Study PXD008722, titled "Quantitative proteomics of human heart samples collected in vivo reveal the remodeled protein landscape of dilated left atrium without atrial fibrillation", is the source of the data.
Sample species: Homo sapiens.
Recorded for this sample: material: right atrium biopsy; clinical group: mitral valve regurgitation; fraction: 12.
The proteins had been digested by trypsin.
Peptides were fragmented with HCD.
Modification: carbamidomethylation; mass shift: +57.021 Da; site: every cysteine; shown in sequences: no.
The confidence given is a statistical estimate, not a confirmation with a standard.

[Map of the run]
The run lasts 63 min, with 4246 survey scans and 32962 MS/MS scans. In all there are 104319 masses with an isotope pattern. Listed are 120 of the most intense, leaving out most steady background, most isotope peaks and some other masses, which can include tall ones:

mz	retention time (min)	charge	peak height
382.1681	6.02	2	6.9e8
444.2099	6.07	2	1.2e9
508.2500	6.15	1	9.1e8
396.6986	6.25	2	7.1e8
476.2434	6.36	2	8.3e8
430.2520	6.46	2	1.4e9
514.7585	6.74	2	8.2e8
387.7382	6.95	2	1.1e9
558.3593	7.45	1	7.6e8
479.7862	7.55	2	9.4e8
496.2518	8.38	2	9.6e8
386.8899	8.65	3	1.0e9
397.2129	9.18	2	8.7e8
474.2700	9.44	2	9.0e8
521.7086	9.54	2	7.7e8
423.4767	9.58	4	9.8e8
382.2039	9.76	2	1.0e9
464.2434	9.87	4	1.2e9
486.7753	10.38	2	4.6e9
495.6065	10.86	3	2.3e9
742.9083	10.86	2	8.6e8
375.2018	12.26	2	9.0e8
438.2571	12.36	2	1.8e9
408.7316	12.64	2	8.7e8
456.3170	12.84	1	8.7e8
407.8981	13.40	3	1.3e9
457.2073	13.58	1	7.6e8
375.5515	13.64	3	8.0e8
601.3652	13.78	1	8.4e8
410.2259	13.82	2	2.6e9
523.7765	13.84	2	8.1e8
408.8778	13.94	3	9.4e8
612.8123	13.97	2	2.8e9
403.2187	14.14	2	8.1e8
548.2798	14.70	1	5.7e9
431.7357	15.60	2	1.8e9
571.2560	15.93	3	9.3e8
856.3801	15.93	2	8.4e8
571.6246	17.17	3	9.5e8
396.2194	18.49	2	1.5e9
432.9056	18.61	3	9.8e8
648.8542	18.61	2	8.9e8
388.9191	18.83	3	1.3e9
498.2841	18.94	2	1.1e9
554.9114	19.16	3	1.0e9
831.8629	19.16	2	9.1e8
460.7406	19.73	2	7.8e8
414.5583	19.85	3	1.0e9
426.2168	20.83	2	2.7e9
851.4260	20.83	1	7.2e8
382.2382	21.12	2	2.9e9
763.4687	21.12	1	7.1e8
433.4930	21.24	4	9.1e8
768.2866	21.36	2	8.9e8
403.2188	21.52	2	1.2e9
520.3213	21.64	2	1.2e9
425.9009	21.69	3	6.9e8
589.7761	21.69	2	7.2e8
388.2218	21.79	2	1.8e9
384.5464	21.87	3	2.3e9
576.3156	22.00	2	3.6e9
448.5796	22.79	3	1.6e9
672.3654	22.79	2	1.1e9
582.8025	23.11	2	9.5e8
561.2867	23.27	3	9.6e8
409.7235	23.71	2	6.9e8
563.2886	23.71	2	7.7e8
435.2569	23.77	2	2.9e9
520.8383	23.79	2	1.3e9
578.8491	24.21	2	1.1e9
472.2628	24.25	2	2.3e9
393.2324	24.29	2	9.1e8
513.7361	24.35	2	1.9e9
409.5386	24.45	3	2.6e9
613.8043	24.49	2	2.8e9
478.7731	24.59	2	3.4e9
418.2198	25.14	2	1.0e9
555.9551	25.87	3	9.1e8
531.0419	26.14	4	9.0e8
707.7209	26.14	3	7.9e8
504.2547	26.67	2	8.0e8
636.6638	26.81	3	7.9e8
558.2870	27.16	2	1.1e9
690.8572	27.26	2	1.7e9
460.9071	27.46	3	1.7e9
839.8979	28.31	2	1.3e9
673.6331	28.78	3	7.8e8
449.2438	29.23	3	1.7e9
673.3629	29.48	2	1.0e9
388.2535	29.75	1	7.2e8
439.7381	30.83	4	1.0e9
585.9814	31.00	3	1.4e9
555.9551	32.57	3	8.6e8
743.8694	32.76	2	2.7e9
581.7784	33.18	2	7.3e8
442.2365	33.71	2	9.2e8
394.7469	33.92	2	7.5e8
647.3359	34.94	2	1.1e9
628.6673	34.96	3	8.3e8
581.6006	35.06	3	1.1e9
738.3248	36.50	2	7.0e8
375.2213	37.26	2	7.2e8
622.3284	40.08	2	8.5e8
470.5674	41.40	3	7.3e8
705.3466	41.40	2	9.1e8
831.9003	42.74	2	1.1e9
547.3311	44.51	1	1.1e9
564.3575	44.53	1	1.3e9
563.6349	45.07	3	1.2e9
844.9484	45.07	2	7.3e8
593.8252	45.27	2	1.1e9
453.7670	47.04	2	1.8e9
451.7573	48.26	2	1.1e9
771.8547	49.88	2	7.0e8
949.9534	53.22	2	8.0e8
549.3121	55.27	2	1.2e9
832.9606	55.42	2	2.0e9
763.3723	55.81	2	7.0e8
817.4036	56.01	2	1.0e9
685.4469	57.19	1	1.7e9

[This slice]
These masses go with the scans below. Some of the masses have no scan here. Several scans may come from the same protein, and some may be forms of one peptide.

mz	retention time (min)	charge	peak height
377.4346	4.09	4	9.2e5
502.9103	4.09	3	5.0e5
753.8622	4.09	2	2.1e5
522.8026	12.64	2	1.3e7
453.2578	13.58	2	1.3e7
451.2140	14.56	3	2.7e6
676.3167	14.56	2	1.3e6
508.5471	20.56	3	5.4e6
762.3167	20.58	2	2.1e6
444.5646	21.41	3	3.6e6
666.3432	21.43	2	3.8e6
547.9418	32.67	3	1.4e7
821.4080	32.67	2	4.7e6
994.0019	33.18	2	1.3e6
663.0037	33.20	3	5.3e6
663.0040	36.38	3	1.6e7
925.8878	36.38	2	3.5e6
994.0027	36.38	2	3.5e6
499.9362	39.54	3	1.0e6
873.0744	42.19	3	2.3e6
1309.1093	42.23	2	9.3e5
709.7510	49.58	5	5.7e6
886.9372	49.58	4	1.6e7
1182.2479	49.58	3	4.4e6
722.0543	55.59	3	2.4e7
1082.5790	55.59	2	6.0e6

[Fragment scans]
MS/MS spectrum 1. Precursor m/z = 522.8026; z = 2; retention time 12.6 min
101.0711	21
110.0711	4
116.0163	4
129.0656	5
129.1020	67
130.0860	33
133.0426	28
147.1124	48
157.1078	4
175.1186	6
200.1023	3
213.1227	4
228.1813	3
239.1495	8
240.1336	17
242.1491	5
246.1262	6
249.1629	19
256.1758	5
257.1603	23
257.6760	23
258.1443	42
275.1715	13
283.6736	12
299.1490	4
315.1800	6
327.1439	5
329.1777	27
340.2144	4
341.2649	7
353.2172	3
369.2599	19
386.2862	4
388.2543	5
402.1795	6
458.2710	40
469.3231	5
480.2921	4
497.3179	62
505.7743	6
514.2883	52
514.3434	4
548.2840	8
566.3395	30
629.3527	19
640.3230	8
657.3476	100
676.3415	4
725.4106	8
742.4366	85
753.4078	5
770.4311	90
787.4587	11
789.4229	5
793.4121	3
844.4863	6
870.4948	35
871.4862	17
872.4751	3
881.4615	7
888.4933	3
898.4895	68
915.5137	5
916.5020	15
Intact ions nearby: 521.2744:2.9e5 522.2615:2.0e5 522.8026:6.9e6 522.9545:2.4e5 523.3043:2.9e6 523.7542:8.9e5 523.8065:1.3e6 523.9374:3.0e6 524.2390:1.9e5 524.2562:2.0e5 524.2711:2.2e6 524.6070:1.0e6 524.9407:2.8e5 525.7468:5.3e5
Matches: {"RVIQCLQK": "99%"}
Peak annotations: 147.11 -> y1; 275.17 -> y2; 388.25 -> y3; 548.28 -> y4; 676.34 -> y5; 789.42 -> y6; 888.49 -> y7; 256.18 -> b2; 369.26 -> b3; 497.32 -> b4; 249.16 -> b4^2; 657.35 -> b5; 329.18 -> b5^2; 770.43 -> b6; 898.49 -> b7; 129.10 -> y1-H2O; 130.09 -> y1-NH3; 257.16 -> y2-H2O; 258.14 -> y2-NH3; 239.15 -> b2-NH3; 480.29 -> b4-NH3; 640.32 -> b5-NH3; 753.41 -> b6-NH3; 881.46 -> b7-NH3; 228.18 -> a2; 341.26 -> a3; 469.32 -> a4; 629.35 -> a5; 742.44 -> a6; 870.49 -> a7; 514.29 -> parent-NH3^2; 242.15 -> internal-IQ; 402.18 -> internal-IQC; 101.07 -> immonium Q; 133.04 -> immonium C(cam)

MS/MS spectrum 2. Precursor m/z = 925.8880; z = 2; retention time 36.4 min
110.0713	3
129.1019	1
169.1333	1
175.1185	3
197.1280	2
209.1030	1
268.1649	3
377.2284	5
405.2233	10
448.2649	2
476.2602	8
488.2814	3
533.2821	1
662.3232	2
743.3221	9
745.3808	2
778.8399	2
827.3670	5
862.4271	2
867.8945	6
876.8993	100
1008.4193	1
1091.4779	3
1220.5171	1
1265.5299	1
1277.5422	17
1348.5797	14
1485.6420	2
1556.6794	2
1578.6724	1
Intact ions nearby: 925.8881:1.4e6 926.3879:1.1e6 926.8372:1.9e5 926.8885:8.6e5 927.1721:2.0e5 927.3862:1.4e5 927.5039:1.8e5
Matches: not identified

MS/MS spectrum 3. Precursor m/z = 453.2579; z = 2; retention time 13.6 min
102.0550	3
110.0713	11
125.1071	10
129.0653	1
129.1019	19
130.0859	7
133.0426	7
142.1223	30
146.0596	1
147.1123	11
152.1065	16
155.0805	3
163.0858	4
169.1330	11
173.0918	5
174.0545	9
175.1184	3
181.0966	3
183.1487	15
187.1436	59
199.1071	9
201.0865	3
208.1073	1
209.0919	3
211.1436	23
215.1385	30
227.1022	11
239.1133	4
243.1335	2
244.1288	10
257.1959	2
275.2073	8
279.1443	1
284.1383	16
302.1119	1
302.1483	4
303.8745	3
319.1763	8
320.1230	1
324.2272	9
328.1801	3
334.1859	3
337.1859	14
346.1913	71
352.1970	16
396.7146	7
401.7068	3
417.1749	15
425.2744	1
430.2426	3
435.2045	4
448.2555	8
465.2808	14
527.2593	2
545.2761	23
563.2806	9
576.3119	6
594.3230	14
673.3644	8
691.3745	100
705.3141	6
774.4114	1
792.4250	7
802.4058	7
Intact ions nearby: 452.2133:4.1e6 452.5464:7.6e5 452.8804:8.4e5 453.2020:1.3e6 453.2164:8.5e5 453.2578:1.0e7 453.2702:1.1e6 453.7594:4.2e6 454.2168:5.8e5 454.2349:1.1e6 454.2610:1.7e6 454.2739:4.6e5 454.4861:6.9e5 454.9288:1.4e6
Matches: {"LTPEW[+3.9949]KK": "90%"}
Peak annotations: 147.11 -> y1; 275.21 -> y2; 465.28 -> y3; 594.32 -> y4; 691.37 -> y5; 346.19 -> y5^2; 792.43 -> y6; 396.71 -> y6^2; 215.14 -> b2; 129.10 -> y1-H2O; 130.09 -> y1-NH3; 257.20 -> y2-H2O; 448.26 -> y3-NH3; 576.31 -> y4-H2O; 673.36 -> y5-H2O; 337.19 -> y5-H2O^2; 774.41 -> y6-H2O; 187.14 -> a2; 181.10 -> internal-TP-H2O; 199.11 -> internal-TP; 209.09 -> internal-PE-H2O; 227.10 -> internal-PE; 302.11 -> internal-EW[+3.9949]-H2O; 319.18 -> internal-W[+3.9949]K; 320.12 -> internal-EW[+3.9949]; 417.17 -> internal-PEW[+3.9949]; 102.06 -> immonium E

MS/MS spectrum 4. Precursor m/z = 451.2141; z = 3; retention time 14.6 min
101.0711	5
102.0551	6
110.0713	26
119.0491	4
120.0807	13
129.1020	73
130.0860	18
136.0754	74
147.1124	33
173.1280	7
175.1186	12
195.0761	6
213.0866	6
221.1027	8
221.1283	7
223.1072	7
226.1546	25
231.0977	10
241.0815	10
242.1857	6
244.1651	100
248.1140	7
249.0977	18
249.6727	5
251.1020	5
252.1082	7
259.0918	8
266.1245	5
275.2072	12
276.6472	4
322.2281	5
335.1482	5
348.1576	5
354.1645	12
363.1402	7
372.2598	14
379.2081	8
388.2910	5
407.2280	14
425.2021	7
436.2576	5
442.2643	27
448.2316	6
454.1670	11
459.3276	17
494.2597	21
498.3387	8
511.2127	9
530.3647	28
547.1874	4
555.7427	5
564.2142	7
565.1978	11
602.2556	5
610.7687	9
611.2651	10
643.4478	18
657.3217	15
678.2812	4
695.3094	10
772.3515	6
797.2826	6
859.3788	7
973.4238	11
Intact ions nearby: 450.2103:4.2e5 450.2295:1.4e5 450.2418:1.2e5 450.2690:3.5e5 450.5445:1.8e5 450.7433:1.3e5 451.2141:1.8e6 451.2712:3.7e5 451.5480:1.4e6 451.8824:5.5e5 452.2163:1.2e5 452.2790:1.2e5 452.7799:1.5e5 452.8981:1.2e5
Matches: {"IQHNSDYSYPK": "99%"}
Peak annotations: 147.11 -> y1; 244.17 -> y2; 407.23 -> y3; 494.26 -> y4; 657.32 -> y5; 772.35 -> y6; 859.38 -> y7; 973.42 -> y8; 555.74 -> y9^2; 379.21 -> b3; 695.31 -> b6; 348.16 -> b6^2; 129.10 -> y1-H2O; 130.09 -> y1-NH3; 226.15 -> y2-H2O; 610.77 -> y10-H2O^2; 611.27 -> y10-NH3^2; 678.28 -> b6-NH3; 223.11 -> internal-YS-CO; 251.10 -> internal-YS; 252.11 -> internal-HN; 266.12 -> internal-QH; 454.17 -> internal-HNSD; 101.07 -> immonium Q; 110.07 -> immonium H; 136.08 -> immonium Y

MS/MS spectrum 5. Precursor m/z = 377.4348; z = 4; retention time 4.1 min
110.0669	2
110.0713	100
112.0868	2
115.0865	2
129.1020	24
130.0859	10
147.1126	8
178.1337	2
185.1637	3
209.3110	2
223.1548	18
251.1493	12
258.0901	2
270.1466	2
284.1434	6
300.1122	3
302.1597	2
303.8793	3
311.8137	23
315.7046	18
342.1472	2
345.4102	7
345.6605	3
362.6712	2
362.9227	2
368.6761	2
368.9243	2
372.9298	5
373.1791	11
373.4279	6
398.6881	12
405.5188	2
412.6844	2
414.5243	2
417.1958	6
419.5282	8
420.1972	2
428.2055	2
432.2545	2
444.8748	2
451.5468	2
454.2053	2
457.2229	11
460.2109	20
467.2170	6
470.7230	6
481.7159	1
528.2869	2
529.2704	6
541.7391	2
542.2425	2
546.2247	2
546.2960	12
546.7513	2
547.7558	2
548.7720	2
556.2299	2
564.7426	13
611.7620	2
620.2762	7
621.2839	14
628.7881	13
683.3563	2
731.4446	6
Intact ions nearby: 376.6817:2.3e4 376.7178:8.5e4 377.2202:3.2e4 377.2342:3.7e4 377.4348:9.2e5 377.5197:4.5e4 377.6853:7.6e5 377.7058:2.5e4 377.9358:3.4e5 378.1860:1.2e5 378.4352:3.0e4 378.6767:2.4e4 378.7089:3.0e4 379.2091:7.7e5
Matches: {"HLCRPCHNREK": "99%"}
Peak annotations: 147.11 -> y1; 432.25 -> y3; 546.30 -> y4; 683.36 -> y5; 470.72 -> y7^2; 548.77 -> y8^2; 628.79 -> y9^2; 419.53 -> y9^3; 457.22 -> y10^3; 251.15 -> b2; 284.14 -> b4^2; 412.68 -> b6^2; 454.21 -> b10^3; 129.10 -> y1-H2O; 130.09 -> y1-NH3; 528.29 -> y4-H2O; 529.27 -> y4-NH3; 620.28 -> y9-NH3^2; 223.15 -> a2; 372.93 -> parent-H2O^4; 373.18 -> parent-NH3^4; 258.09 -> internal-PC; 110.07 -> immonium H; 112.09 -> immonium R-NH3; 373.43 -> parent-NH3^4 M+1

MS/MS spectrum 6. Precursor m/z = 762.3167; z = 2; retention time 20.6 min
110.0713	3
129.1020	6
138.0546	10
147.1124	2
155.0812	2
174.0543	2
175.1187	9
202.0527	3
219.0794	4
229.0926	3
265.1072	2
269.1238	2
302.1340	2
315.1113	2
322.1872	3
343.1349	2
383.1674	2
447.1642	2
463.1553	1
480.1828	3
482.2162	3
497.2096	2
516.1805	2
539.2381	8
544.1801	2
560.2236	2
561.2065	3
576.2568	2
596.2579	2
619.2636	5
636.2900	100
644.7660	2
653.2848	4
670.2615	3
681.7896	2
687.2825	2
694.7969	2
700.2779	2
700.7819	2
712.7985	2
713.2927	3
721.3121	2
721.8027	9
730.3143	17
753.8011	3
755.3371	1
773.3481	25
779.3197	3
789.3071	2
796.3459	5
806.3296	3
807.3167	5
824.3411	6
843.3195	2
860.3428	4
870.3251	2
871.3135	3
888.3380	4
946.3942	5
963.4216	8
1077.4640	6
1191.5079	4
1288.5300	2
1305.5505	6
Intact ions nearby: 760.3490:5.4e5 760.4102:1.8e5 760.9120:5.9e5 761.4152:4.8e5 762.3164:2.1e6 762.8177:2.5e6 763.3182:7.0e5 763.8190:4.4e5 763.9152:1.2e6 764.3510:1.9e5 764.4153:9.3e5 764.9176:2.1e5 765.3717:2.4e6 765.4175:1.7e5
Matches: {"AM[+15.9949]NNNW[+3.9949]HPGCFR": "90%"}
Peak annotations: 175.12 -> y1; 322.19 -> y2; 482.22 -> y3; 539.24 -> y4; 636.29 -> y5; 773.35 -> y6; 963.42 -> y7; 1077.46 -> y8; 1191.51 -> y9; 596.26 -> y9^2; 1305.55 -> y10; 653.28 -> y10^2; 219.08 -> b2; 447.16 -> b4; 561.21 -> b5; 888.34 -> b7; 619.26 -> y5-NH3; 946.39 -> y7-NH3; 1288.53 -> y10-NH3; 644.77 -> y10-NH3^2; 155.08 -> b2-CH4SO; 269.12 -> b3-CH4SO; 315.11 -> b3-H2O; 383.17 -> b4-CH4SO; 497.21 -> b5-CH4SO; 544.18 -> b5-NH3; 687.28 -> b6-CH4SO; 824.34 -> b7-CH4SO; 870.33 -> b7-H2O; 871.31 -> b7-NH3; 860.34 -> a7; 730.31 -> parent-CH4SO^2; 753.80 -> parent-NH3^2; 229.09 -> internal-NN; 343.13 -> internal-NNN; 110.07 -> immonium H

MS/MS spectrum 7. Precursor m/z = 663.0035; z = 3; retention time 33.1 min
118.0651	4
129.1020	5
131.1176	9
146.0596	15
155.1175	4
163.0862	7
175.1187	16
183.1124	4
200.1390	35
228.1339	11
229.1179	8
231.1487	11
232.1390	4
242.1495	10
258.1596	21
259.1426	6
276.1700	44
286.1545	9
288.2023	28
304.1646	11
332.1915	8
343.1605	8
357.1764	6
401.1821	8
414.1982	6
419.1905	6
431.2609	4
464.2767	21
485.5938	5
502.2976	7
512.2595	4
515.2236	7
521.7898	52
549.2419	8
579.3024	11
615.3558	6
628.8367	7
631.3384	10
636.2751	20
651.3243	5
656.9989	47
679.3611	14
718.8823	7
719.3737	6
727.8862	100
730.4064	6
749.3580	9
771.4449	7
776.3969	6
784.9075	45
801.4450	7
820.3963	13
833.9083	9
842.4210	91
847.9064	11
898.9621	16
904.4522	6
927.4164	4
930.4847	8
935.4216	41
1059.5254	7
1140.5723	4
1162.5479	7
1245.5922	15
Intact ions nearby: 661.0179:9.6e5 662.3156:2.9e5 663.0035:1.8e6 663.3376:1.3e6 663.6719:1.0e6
Matches: {"W[+3.9949]IDNPTVDDRGVGQAAIR": "90%"}
Peak annotations: 175.12 -> y1; 288.20 -> y2; 615.36 -> y6; 771.44 -> y8; 464.28 -> y9^2; 521.79 -> y10^2; 579.30 -> y11^2; 628.84 -> y12^2; 679.36 -> y13^2; 727.89 -> y14^2; 784.91 -> y15^2; 842.42 -> y16^2; 898.96 -> y17^2; 304.16 -> b2; 419.19 -> b3; 1140.57 -> y11-NH3; 718.88 -> y14-H2O^2; 719.37 -> y14-NH3^2; 776.40 -> y15-NH3^2; 833.91 -> y16-NH3^2; 286.15 -> b2-H2O; 401.18 -> b3-H2O; 515.22 -> b4-H2O; 927.42 -> b8-H2O; 163.09 -> a1; 276.17 -> a2; 657.00 -> parent-H2O^3; 229.12 -> internal-ID; 343.16 -> internal-IDN

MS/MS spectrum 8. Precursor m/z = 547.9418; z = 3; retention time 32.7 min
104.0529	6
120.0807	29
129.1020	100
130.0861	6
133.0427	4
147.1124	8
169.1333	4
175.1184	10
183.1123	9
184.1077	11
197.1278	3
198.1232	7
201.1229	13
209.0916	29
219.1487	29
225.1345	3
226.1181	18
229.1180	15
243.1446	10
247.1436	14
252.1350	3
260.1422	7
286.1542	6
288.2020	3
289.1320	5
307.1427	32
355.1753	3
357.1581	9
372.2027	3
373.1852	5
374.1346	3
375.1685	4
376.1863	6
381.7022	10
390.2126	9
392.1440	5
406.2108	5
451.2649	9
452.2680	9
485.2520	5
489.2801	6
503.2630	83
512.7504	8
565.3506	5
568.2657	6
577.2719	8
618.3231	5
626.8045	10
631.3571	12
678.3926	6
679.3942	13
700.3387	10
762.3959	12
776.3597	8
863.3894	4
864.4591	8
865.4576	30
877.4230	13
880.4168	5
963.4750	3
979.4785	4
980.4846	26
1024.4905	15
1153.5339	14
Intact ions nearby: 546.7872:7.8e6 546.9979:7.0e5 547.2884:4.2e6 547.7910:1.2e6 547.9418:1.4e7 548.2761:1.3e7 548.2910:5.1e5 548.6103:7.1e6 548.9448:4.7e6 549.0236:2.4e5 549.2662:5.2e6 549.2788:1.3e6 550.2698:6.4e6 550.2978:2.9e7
Matches: {"NKFVEFDMKPVCK": "99%"}
Peak annotations: 147.11 -> y1; 307.14 -> y2; 406.21 -> y3; 503.26 -> y4; 252.14 -> y4^2; 631.36 -> y5; 762.40 -> y6; 381.70 -> y6^2; 877.42 -> y7; 1024.49 -> y8; 512.75 -> y8^2; 1153.53 -> y9; 577.27 -> y9^2; 626.80 -> y10^2; 700.34 -> y11^2; 243.14 -> b2; 390.21 -> b3; 489.28 -> b4; 618.32 -> b5; 880.42 -> b7; 129.10 -> y1-H2O; 130.09 -> y1-NH3; 289.13 -> y2-H2O; 485.25 -> y4-H2O; 568.27 -> y9-H2O^2; 225.13 -> b2-H2O; 226.12 -> b2-NH3; 372.20 -> b3-H2O; 373.19 -> b3-NH3; 863.39 -> b7-NH3; 169.13 -> internal-PV-CO; 197.13 -> internal-PV; 219.15 -> internal-FV-CO; 247.14 -> internal-FV; 260.14 -> internal-MK; 357.16 -> internal-PVC; 374.13 -> internal-EFD-H2O; 375.17 -> internal-DMK; 376.19 -> internal-FVE; 392.14 -> internal-EFD; 104.05 -> immonium M; 120.08 -> immonium F; 133.04 -> immonium C(cam)
Likely co-fragmented peptide: LDGENIYIR [z=2] - 175.12 -> y1; 229.12 -> b2; 288.20 -> y2; 451.26 -> y3; 678.39 -> y5; 864.46 -> y7; 979.48 -> y8

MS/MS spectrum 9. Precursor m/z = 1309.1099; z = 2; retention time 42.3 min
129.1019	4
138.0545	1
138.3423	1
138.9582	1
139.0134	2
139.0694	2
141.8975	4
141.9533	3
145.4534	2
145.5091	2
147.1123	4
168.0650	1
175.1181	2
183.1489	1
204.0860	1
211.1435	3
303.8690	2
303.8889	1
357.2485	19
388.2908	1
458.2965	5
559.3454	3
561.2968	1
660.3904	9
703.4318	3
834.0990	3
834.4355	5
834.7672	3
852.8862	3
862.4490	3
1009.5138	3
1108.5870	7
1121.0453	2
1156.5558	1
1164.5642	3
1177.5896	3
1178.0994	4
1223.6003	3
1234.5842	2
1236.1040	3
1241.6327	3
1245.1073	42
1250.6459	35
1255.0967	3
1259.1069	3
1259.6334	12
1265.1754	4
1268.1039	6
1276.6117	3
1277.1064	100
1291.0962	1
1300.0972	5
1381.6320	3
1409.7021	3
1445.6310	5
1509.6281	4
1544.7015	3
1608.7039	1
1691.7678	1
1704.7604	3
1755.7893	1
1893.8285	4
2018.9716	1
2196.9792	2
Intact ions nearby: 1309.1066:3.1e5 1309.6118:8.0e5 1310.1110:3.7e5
Matches: {"ARM[+15.9949]QEAM[+15.9949]TQEVSDVFSDTTTPIK": "90%"}
Peak annotations: 147.11 -> y1; 357.25 -> y3; 458.30 -> y4; 559.35 -> y5; 660.39 -> y6; 862.45 -> y8; 1009.51 -> y9; 1108.59 -> y10; 1223.60 -> y11; 1409.70 -> y13; 1509.63 -> b13; 1608.70 -> b14; 129.10 -> y1-H2O; 1445.63 -> b13-CH4SO; 1544.70 -> b14-CH4SO; 1691.77 -> b15-CH4SO; 1893.83 -> b17-CH4SO; 1277.11 -> parent-CH4SO^2; 1300.10 -> parent-H2O^2

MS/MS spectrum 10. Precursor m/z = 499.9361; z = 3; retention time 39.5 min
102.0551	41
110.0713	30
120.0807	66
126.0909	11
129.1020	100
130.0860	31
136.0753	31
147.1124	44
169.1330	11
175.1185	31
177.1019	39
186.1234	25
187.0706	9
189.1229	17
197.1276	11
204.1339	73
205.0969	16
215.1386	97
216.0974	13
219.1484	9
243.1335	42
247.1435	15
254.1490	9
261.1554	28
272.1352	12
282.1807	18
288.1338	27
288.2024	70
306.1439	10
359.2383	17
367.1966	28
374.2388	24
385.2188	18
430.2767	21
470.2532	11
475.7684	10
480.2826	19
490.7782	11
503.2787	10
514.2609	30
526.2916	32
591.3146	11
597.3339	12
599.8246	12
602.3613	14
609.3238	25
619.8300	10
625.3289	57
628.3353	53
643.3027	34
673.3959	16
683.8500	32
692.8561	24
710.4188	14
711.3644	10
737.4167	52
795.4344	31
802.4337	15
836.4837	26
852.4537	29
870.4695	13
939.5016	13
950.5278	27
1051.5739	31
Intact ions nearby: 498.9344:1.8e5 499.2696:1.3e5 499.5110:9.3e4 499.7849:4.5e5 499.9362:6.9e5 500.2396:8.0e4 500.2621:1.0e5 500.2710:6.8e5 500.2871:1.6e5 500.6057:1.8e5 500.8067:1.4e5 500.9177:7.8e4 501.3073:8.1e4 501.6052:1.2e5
Matches: {"IEGFTNVKELYGK": "99%"}
Peak annotations: 147.11 -> y1; 204.13 -> y2; 367.20 -> y3; 480.28 -> y4; 609.32 -> y5; 737.42 -> y6; 836.48 -> y7; 950.53 -> y8; 475.77 -> y8^2; 1051.57 -> y9; 526.29 -> y9^2; 599.82 -> y10^2; 628.34 -> y11^2; 692.86 -> y12^2; 243.13 -> b2; 129.10 -> y1-H2O; 130.09 -> y1-NH3; 186.12 -> y2-H2O; 591.31 -> y5-H2O; 683.85 -> y12-H2O^2; 215.14 -> a2; 177.10 -> internal-GF-CO; 187.07 -> internal-EG; 205.10 -> internal-GF; 216.10 -> internal-TN; 288.13 -> internal-GFT-H2O; 306.14 -> internal-GFT; 102.06 -> immonium E; 120.08 -> immonium F; 136.08 -> immonium Y

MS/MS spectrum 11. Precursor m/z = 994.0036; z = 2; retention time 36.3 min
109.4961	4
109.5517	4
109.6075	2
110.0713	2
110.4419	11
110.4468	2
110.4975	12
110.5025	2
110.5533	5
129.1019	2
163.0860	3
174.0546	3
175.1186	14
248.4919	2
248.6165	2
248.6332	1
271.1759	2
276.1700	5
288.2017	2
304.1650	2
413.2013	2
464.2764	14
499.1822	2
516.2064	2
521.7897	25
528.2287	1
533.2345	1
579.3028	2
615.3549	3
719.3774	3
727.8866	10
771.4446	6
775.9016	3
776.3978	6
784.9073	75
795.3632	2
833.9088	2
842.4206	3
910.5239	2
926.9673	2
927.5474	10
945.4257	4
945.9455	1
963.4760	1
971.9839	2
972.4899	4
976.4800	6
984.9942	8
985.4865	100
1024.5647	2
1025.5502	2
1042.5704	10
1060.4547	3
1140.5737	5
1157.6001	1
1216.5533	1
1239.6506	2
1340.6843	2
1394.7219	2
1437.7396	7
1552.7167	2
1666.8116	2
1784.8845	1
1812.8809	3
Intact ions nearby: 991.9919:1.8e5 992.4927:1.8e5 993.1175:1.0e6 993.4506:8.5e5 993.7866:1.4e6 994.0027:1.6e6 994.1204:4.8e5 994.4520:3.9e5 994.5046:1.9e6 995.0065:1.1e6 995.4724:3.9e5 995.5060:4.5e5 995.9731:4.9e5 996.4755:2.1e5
Same neutral mass as scan 7, at another charge, but 3 min later. The peaks in common include that scan's y6, y8, y9^2, y10^2, y11^2, y14^2, y15^2 and y16^2.
Matches: {"W[+3.9949]IDNPTVDDRGVGQAAIR": "90%"}
Peak annotations: 175.12 -> y1; 288.20 -> y2; 615.35 -> y6; 771.44 -> y8; 927.55 -> y9; 464.28 -> y9^2; 1042.57 -> y10; 521.79 -> y10^2; 1157.60 -> y11; 579.30 -> y11^2; 727.89 -> y14^2; 784.91 -> y15^2; 842.42 -> y16^2; 304.17 -> b2; 533.23 -> b4; 945.43 -> b8; 1060.45 -> b9; 1216.55 -> b10; 1812.88 -> b17; 271.18 -> y2-NH3; 910.52 -> y9-NH3; 1024.56 -> y10-H2O; 1025.55 -> y10-NH3; 1140.57 -> y11-NH3; 1239.65 -> y12-NH3; 1340.68 -> y13-NH3; 1437.74 -> y14-NH3; 719.38 -> y14-NH3^2; 775.90 -> y15-H2O^2; 776.40 -> y15-NH3^2; 1666.81 -> y16-NH3; 833.91 -> y16-NH3^2; 516.21 -> b4-NH3; 163.09 -> a1; 276.17 -> a2; 1784.88 -> a17; 984.99 -> parent-H2O^2; 985.49 -> parent-NH3^2; 413.20 -> internal-PTVD; 528.23 -> internal-PTVDD

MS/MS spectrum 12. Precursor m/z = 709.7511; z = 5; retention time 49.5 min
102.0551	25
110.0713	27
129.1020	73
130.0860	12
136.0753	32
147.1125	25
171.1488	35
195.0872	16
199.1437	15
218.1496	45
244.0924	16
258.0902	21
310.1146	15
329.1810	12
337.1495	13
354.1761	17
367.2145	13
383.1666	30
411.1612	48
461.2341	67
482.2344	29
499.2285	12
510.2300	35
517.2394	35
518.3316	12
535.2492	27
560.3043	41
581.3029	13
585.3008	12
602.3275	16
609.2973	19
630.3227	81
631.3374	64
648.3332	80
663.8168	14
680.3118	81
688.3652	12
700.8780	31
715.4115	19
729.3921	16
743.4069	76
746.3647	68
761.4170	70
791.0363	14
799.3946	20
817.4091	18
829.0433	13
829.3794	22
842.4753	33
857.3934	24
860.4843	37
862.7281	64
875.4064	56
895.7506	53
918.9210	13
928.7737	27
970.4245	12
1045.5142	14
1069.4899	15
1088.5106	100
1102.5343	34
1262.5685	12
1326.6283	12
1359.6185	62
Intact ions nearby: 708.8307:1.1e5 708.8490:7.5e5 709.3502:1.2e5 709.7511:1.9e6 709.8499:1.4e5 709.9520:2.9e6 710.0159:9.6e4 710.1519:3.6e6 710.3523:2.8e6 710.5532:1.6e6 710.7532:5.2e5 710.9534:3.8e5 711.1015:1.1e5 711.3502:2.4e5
Matches: {"ENKYLIVVTDGHPLEGYKEPCGGLEDAVNEAK": "99%"}
Peak annotations: 147.11 -> y1; 218.15 -> y2; 461.23 -> y4; 560.30 -> y5; 631.34 -> y6; 746.36 -> y7; 875.41 -> y8; 1045.51 -> y10; 1102.53 -> y11; 1262.57 -> y12; 1359.62 -> y13; 680.31 -> y13^2; 918.92 -> y17^2; 1088.51 -> y20^2; 829.04 -> y23^3; 862.73 -> y24^3; 895.75 -> y25^3; 928.77 -> y26^3; 244.09 -> b2; 535.25 -> b4; 648.33 -> b5; 761.42 -> b6; 860.48 -> b7; 129.10 -> y1-H2O; 130.09 -> y1-NH3; 329.18 -> y3-H2O; 857.39 -> y8-H2O; 354.18 -> b3-H2O; 517.24 -> b4-H2O; 630.32 -> b5-H2O; 743.41 -> b6-H2O; 842.48 -> b7-H2O; 102.06 -> a1; 171.15 -> internal-VV-CO; 195.09 -> internal-GH; 199.14 -> internal-VV; 258.09 -> internal-PC; 310.11 -> internal-DGH; 411.16 -> internal-TDGH; 518.33 -> internal-KYLI; 688.37 -> internal-PLEGYK; 110.07 -> immonium H; 136.08 -> immonium Y; 829.38 -> y23^3 M+1

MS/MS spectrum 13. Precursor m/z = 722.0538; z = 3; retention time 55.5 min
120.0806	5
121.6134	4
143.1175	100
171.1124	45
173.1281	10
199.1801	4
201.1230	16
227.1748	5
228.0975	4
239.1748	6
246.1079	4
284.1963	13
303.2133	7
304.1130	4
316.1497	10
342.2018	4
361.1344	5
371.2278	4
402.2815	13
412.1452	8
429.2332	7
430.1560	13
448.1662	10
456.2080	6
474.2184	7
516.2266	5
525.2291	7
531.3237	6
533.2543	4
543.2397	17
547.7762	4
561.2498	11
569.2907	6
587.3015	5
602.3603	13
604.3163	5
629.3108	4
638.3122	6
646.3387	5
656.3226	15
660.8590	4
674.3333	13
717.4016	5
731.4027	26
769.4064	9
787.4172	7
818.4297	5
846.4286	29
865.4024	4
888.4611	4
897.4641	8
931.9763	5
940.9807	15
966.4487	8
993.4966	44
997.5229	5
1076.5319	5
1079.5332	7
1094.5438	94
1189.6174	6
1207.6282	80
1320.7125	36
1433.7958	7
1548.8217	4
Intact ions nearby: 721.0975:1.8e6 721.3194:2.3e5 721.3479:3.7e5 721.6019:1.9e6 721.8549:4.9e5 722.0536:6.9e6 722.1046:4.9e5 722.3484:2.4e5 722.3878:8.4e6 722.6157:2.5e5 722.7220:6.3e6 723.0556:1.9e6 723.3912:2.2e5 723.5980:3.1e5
Matches: {"GILSGTSDLLLTFDEAEVRK": "99%"}
Peak annotations: 303.21 -> y2; 402.28 -> y3; 531.32 -> y4; 602.36 -> y5; 731.40 -> y6; 846.43 -> y7; 993.50 -> y8; 1094.54 -> y9; 547.78 -> y9^2; 1207.63 -> y10; 604.32 -> y10^2; 1320.71 -> y11; 660.86 -> y11^2; 1433.80 -> y12; 717.40 -> y12^2; 1548.82 -> y13; 818.43 -> y14^2; 897.46 -> y16^2; 940.98 -> y17^2; 997.52 -> y18^2; 171.11 -> b2; 284.20 -> b3; 371.23 -> b4; 1076.53 -> y9-H2O; 1189.62 -> y10-H2O; 888.46 -> y16-H2O^2; 931.98 -> y17-H2O^2; 143.12 -> a2; 173.13 -> internal-LS-CO; 199.18 -> internal-IL-CO; 201.12 -> internal-LS; 227.17 -> internal-IL; 228.10 -> internal-SGT-H2O; 246.11 -> internal-SGT; 304.11 -> internal-TSD; 316.15 -> internal-SDL; 342.20 -> internal-DLL; 361.13 -> internal-GTSD; 429.23 -> internal-SDLL; 120.08 -> immonium F

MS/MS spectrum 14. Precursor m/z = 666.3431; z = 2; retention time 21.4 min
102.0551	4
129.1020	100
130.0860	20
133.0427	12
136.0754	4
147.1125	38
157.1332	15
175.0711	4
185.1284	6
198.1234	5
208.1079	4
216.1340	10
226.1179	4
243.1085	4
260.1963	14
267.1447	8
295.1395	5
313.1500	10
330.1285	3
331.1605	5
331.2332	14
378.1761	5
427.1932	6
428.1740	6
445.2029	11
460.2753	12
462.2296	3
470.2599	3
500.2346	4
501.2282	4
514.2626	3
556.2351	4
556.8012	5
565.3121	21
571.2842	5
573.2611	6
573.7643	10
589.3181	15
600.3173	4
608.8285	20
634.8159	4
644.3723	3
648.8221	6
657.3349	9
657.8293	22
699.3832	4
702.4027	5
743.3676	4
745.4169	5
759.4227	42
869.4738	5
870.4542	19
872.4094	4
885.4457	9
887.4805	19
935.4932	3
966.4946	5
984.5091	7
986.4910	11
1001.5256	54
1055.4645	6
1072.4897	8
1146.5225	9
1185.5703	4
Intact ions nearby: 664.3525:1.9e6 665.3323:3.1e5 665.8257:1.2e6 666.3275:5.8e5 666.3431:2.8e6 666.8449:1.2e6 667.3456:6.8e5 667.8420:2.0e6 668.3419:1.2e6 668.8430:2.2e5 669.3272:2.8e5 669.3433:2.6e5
Matches: {"N[+0.9840]SKNQGIEEALK": "99%"}
Peak annotations: 147.11 -> y1; 260.20 -> y2; 331.23 -> y3; 460.28 -> y4; 589.32 -> y5; 702.40 -> y6; 759.42 -> y7; 887.48 -> y8; 1001.53 -> y9; 565.31 -> y10^2; 608.83 -> y11^2; 331.16 -> b3; 445.20 -> b4; 573.26 -> b5; 743.37 -> b7; 872.41 -> b8; 501.23 -> b9^2; 1072.49 -> b10; 1185.57 -> b11; 129.10 -> y1-H2O; 130.09 -> y1-NH3; 869.47 -> y8-H2O; 870.45 -> y8-NH3; 556.80 -> y10-NH3^2; 600.32 -> y11-NH3^2; 313.15 -> b3-H2O; 427.19 -> b4-H2O; 428.17 -> b4-NH3; 556.24 -> b5-NH3; 1055.46 -> b10-NH3; 175.07 -> a2; 657.33 -> parent-H2O^2; 657.83 -> parent-NH3^2; 157.13 -> internal-AL-CO; 185.13 -> internal-AL; 198.12 -> internal-SK-H2O; 216.13 -> internal-SK; 243.11 -> internal-NQ; 330.13 -> internal-EEA; 102.06 -> immonium E

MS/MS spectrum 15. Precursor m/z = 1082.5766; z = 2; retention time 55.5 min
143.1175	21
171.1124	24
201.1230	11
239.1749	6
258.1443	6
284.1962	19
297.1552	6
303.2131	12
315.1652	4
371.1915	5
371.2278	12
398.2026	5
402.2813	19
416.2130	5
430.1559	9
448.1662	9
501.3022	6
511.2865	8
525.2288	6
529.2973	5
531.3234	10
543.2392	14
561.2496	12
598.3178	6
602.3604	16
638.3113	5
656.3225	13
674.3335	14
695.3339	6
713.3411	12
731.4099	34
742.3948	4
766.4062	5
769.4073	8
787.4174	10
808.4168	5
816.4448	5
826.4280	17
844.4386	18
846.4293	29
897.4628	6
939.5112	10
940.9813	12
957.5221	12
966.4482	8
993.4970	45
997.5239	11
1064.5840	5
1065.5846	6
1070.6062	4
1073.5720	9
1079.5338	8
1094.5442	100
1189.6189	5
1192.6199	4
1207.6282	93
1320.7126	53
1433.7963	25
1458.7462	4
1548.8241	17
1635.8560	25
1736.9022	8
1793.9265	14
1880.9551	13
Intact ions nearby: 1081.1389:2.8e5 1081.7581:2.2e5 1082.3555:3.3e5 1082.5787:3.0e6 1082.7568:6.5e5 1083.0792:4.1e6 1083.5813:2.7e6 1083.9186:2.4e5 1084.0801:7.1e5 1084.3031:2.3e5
Same neutral mass as scan 13, at another charge and at about the same time. The peaks in common include scan 13's y9, y10, y11, y12, y13, y16^2, y17^2 and y18^2.
Matches: {"GILSGTSDLLLTFDEAEVRK": "99%"}
Peak annotations: 303.21 -> y2; 402.28 -> y3; 531.32 -> y4; 602.36 -> y5; 731.41 -> y6; 846.43 -> y7; 993.50 -> y8; 1094.54 -> y9; 1207.63 -> y10; 1320.71 -> y11; 1433.80 -> y12; 1548.82 -> y13; 1635.86 -> y14; 1736.90 -> y15; 1793.93 -> y16; 897.46 -> y16^2; 1880.96 -> y17; 940.98 -> y17^2; 997.52 -> y18^2; 171.11 -> b2; 284.20 -> b3; 371.23 -> b4; 529.30 -> b6; 844.44 -> b9; 957.52 -> b10; 1070.61 -> b11; 1189.62 -> y10-H2O; 766.41 -> y13-NH3^2; 511.29 -> b6-H2O; 598.32 -> b7-H2O; 713.34 -> b8-H2O; 826.43 -> b9-H2O; 939.51 -> b10-H2O; 143.12 -> a2; 501.30 -> a6; 816.44 -> a9; 1073.57 -> parent-H2O^2; 201.12 -> internal-LS; 258.14 -> internal-LSG

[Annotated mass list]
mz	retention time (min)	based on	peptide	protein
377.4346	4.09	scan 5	HLCRPCHNREK	LIMS2 (or a close relative)
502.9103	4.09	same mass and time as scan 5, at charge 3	HLCRPCHNREK	LIMS2 (or a close relative)
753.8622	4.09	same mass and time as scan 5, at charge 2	HLCRPCHNREK	LIMS2 (or a close relative)
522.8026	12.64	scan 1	RVIQCLQK	AFG1L
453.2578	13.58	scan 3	LTPEW[+3.9949]KK	PDIA6
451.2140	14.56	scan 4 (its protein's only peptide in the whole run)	IQHNSDYSYPK	TRAPPC8 (rests on one peptide)
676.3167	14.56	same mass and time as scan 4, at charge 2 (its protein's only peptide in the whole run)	IQHNSDYSYPK	TRAPPC8 (rests on one peptide)
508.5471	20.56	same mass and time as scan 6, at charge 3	AM[+15.9949]NNNW[+3.9949]HPGCFR	LIMS2
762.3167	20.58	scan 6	AM[+15.9949]NNNW[+3.9949]HPGCFR	LIMS2
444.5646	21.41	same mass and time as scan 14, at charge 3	N[+0.9840]SKNQGIEEALK	VCL
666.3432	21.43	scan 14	N[+0.9840]SKNQGIEEALK	VCL
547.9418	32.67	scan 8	NKFVEFDMKPVCK	LIMS2 (or a close relative)
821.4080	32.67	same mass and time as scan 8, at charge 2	NKFVEFDMKPVCK	LIMS2 (or a close relative)
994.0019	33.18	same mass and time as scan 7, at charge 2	W[+3.9949]IDNPTVDDRGVGQAAIR	VCL
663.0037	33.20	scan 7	W[+3.9949]IDNPTVDDRGVGQAAIR	VCL
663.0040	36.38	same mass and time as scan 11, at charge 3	W[+3.9949]IDNPTVDDRGVGQAAIR	VCL
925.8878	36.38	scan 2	unknown	-
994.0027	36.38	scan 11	W[+3.9949]IDNPTVDDRGVGQAAIR	VCL
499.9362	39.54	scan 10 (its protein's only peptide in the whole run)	IEGFTNVKELYGK	GIPC1 (rests on one peptide)
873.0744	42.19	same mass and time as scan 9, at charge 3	ARM[+15.9949]QEAM[+15.9949]TQEVSDVFSDTTTPIK	VCL
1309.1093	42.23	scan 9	ARM[+15.9949]QEAM[+15.9949]TQEVSDVFSDTTTPIK	VCL
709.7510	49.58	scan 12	ENKYLIVVTDGHPLEGYKEPCGGLEDAVNEAK	COL6A1
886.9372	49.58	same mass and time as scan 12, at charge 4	ENKYLIVVTDGHPLEGYKEPCGGLEDAVNEAK	COL6A1
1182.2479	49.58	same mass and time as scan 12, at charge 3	ENKYLIVVTDGHPLEGYKEPCGGLEDAVNEAK	COL6A1
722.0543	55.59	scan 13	GILSGTSDLLLTFDEAEVRK	VCL
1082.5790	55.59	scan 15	GILSGTSDLLLTFDEAEVRK	VCL

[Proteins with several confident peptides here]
- Scans 5, 6 and 8: 3 peptides of LIM and senescent cell antigen-like-containing domain protein 2 (LIMS2, Q7Z4I7). These scans cover residues 90-101, 121-131 and 294-306 of its 341 residues. 2 of the peptides could also come from a close relative.
- Scans 7, 9, 11, 13, 14 and 15: 4 peptides of Vinculin (VCL, P18206). These scans cover residues 114-133, 217-228, 503-520 and 585-607 of its 1134 residues.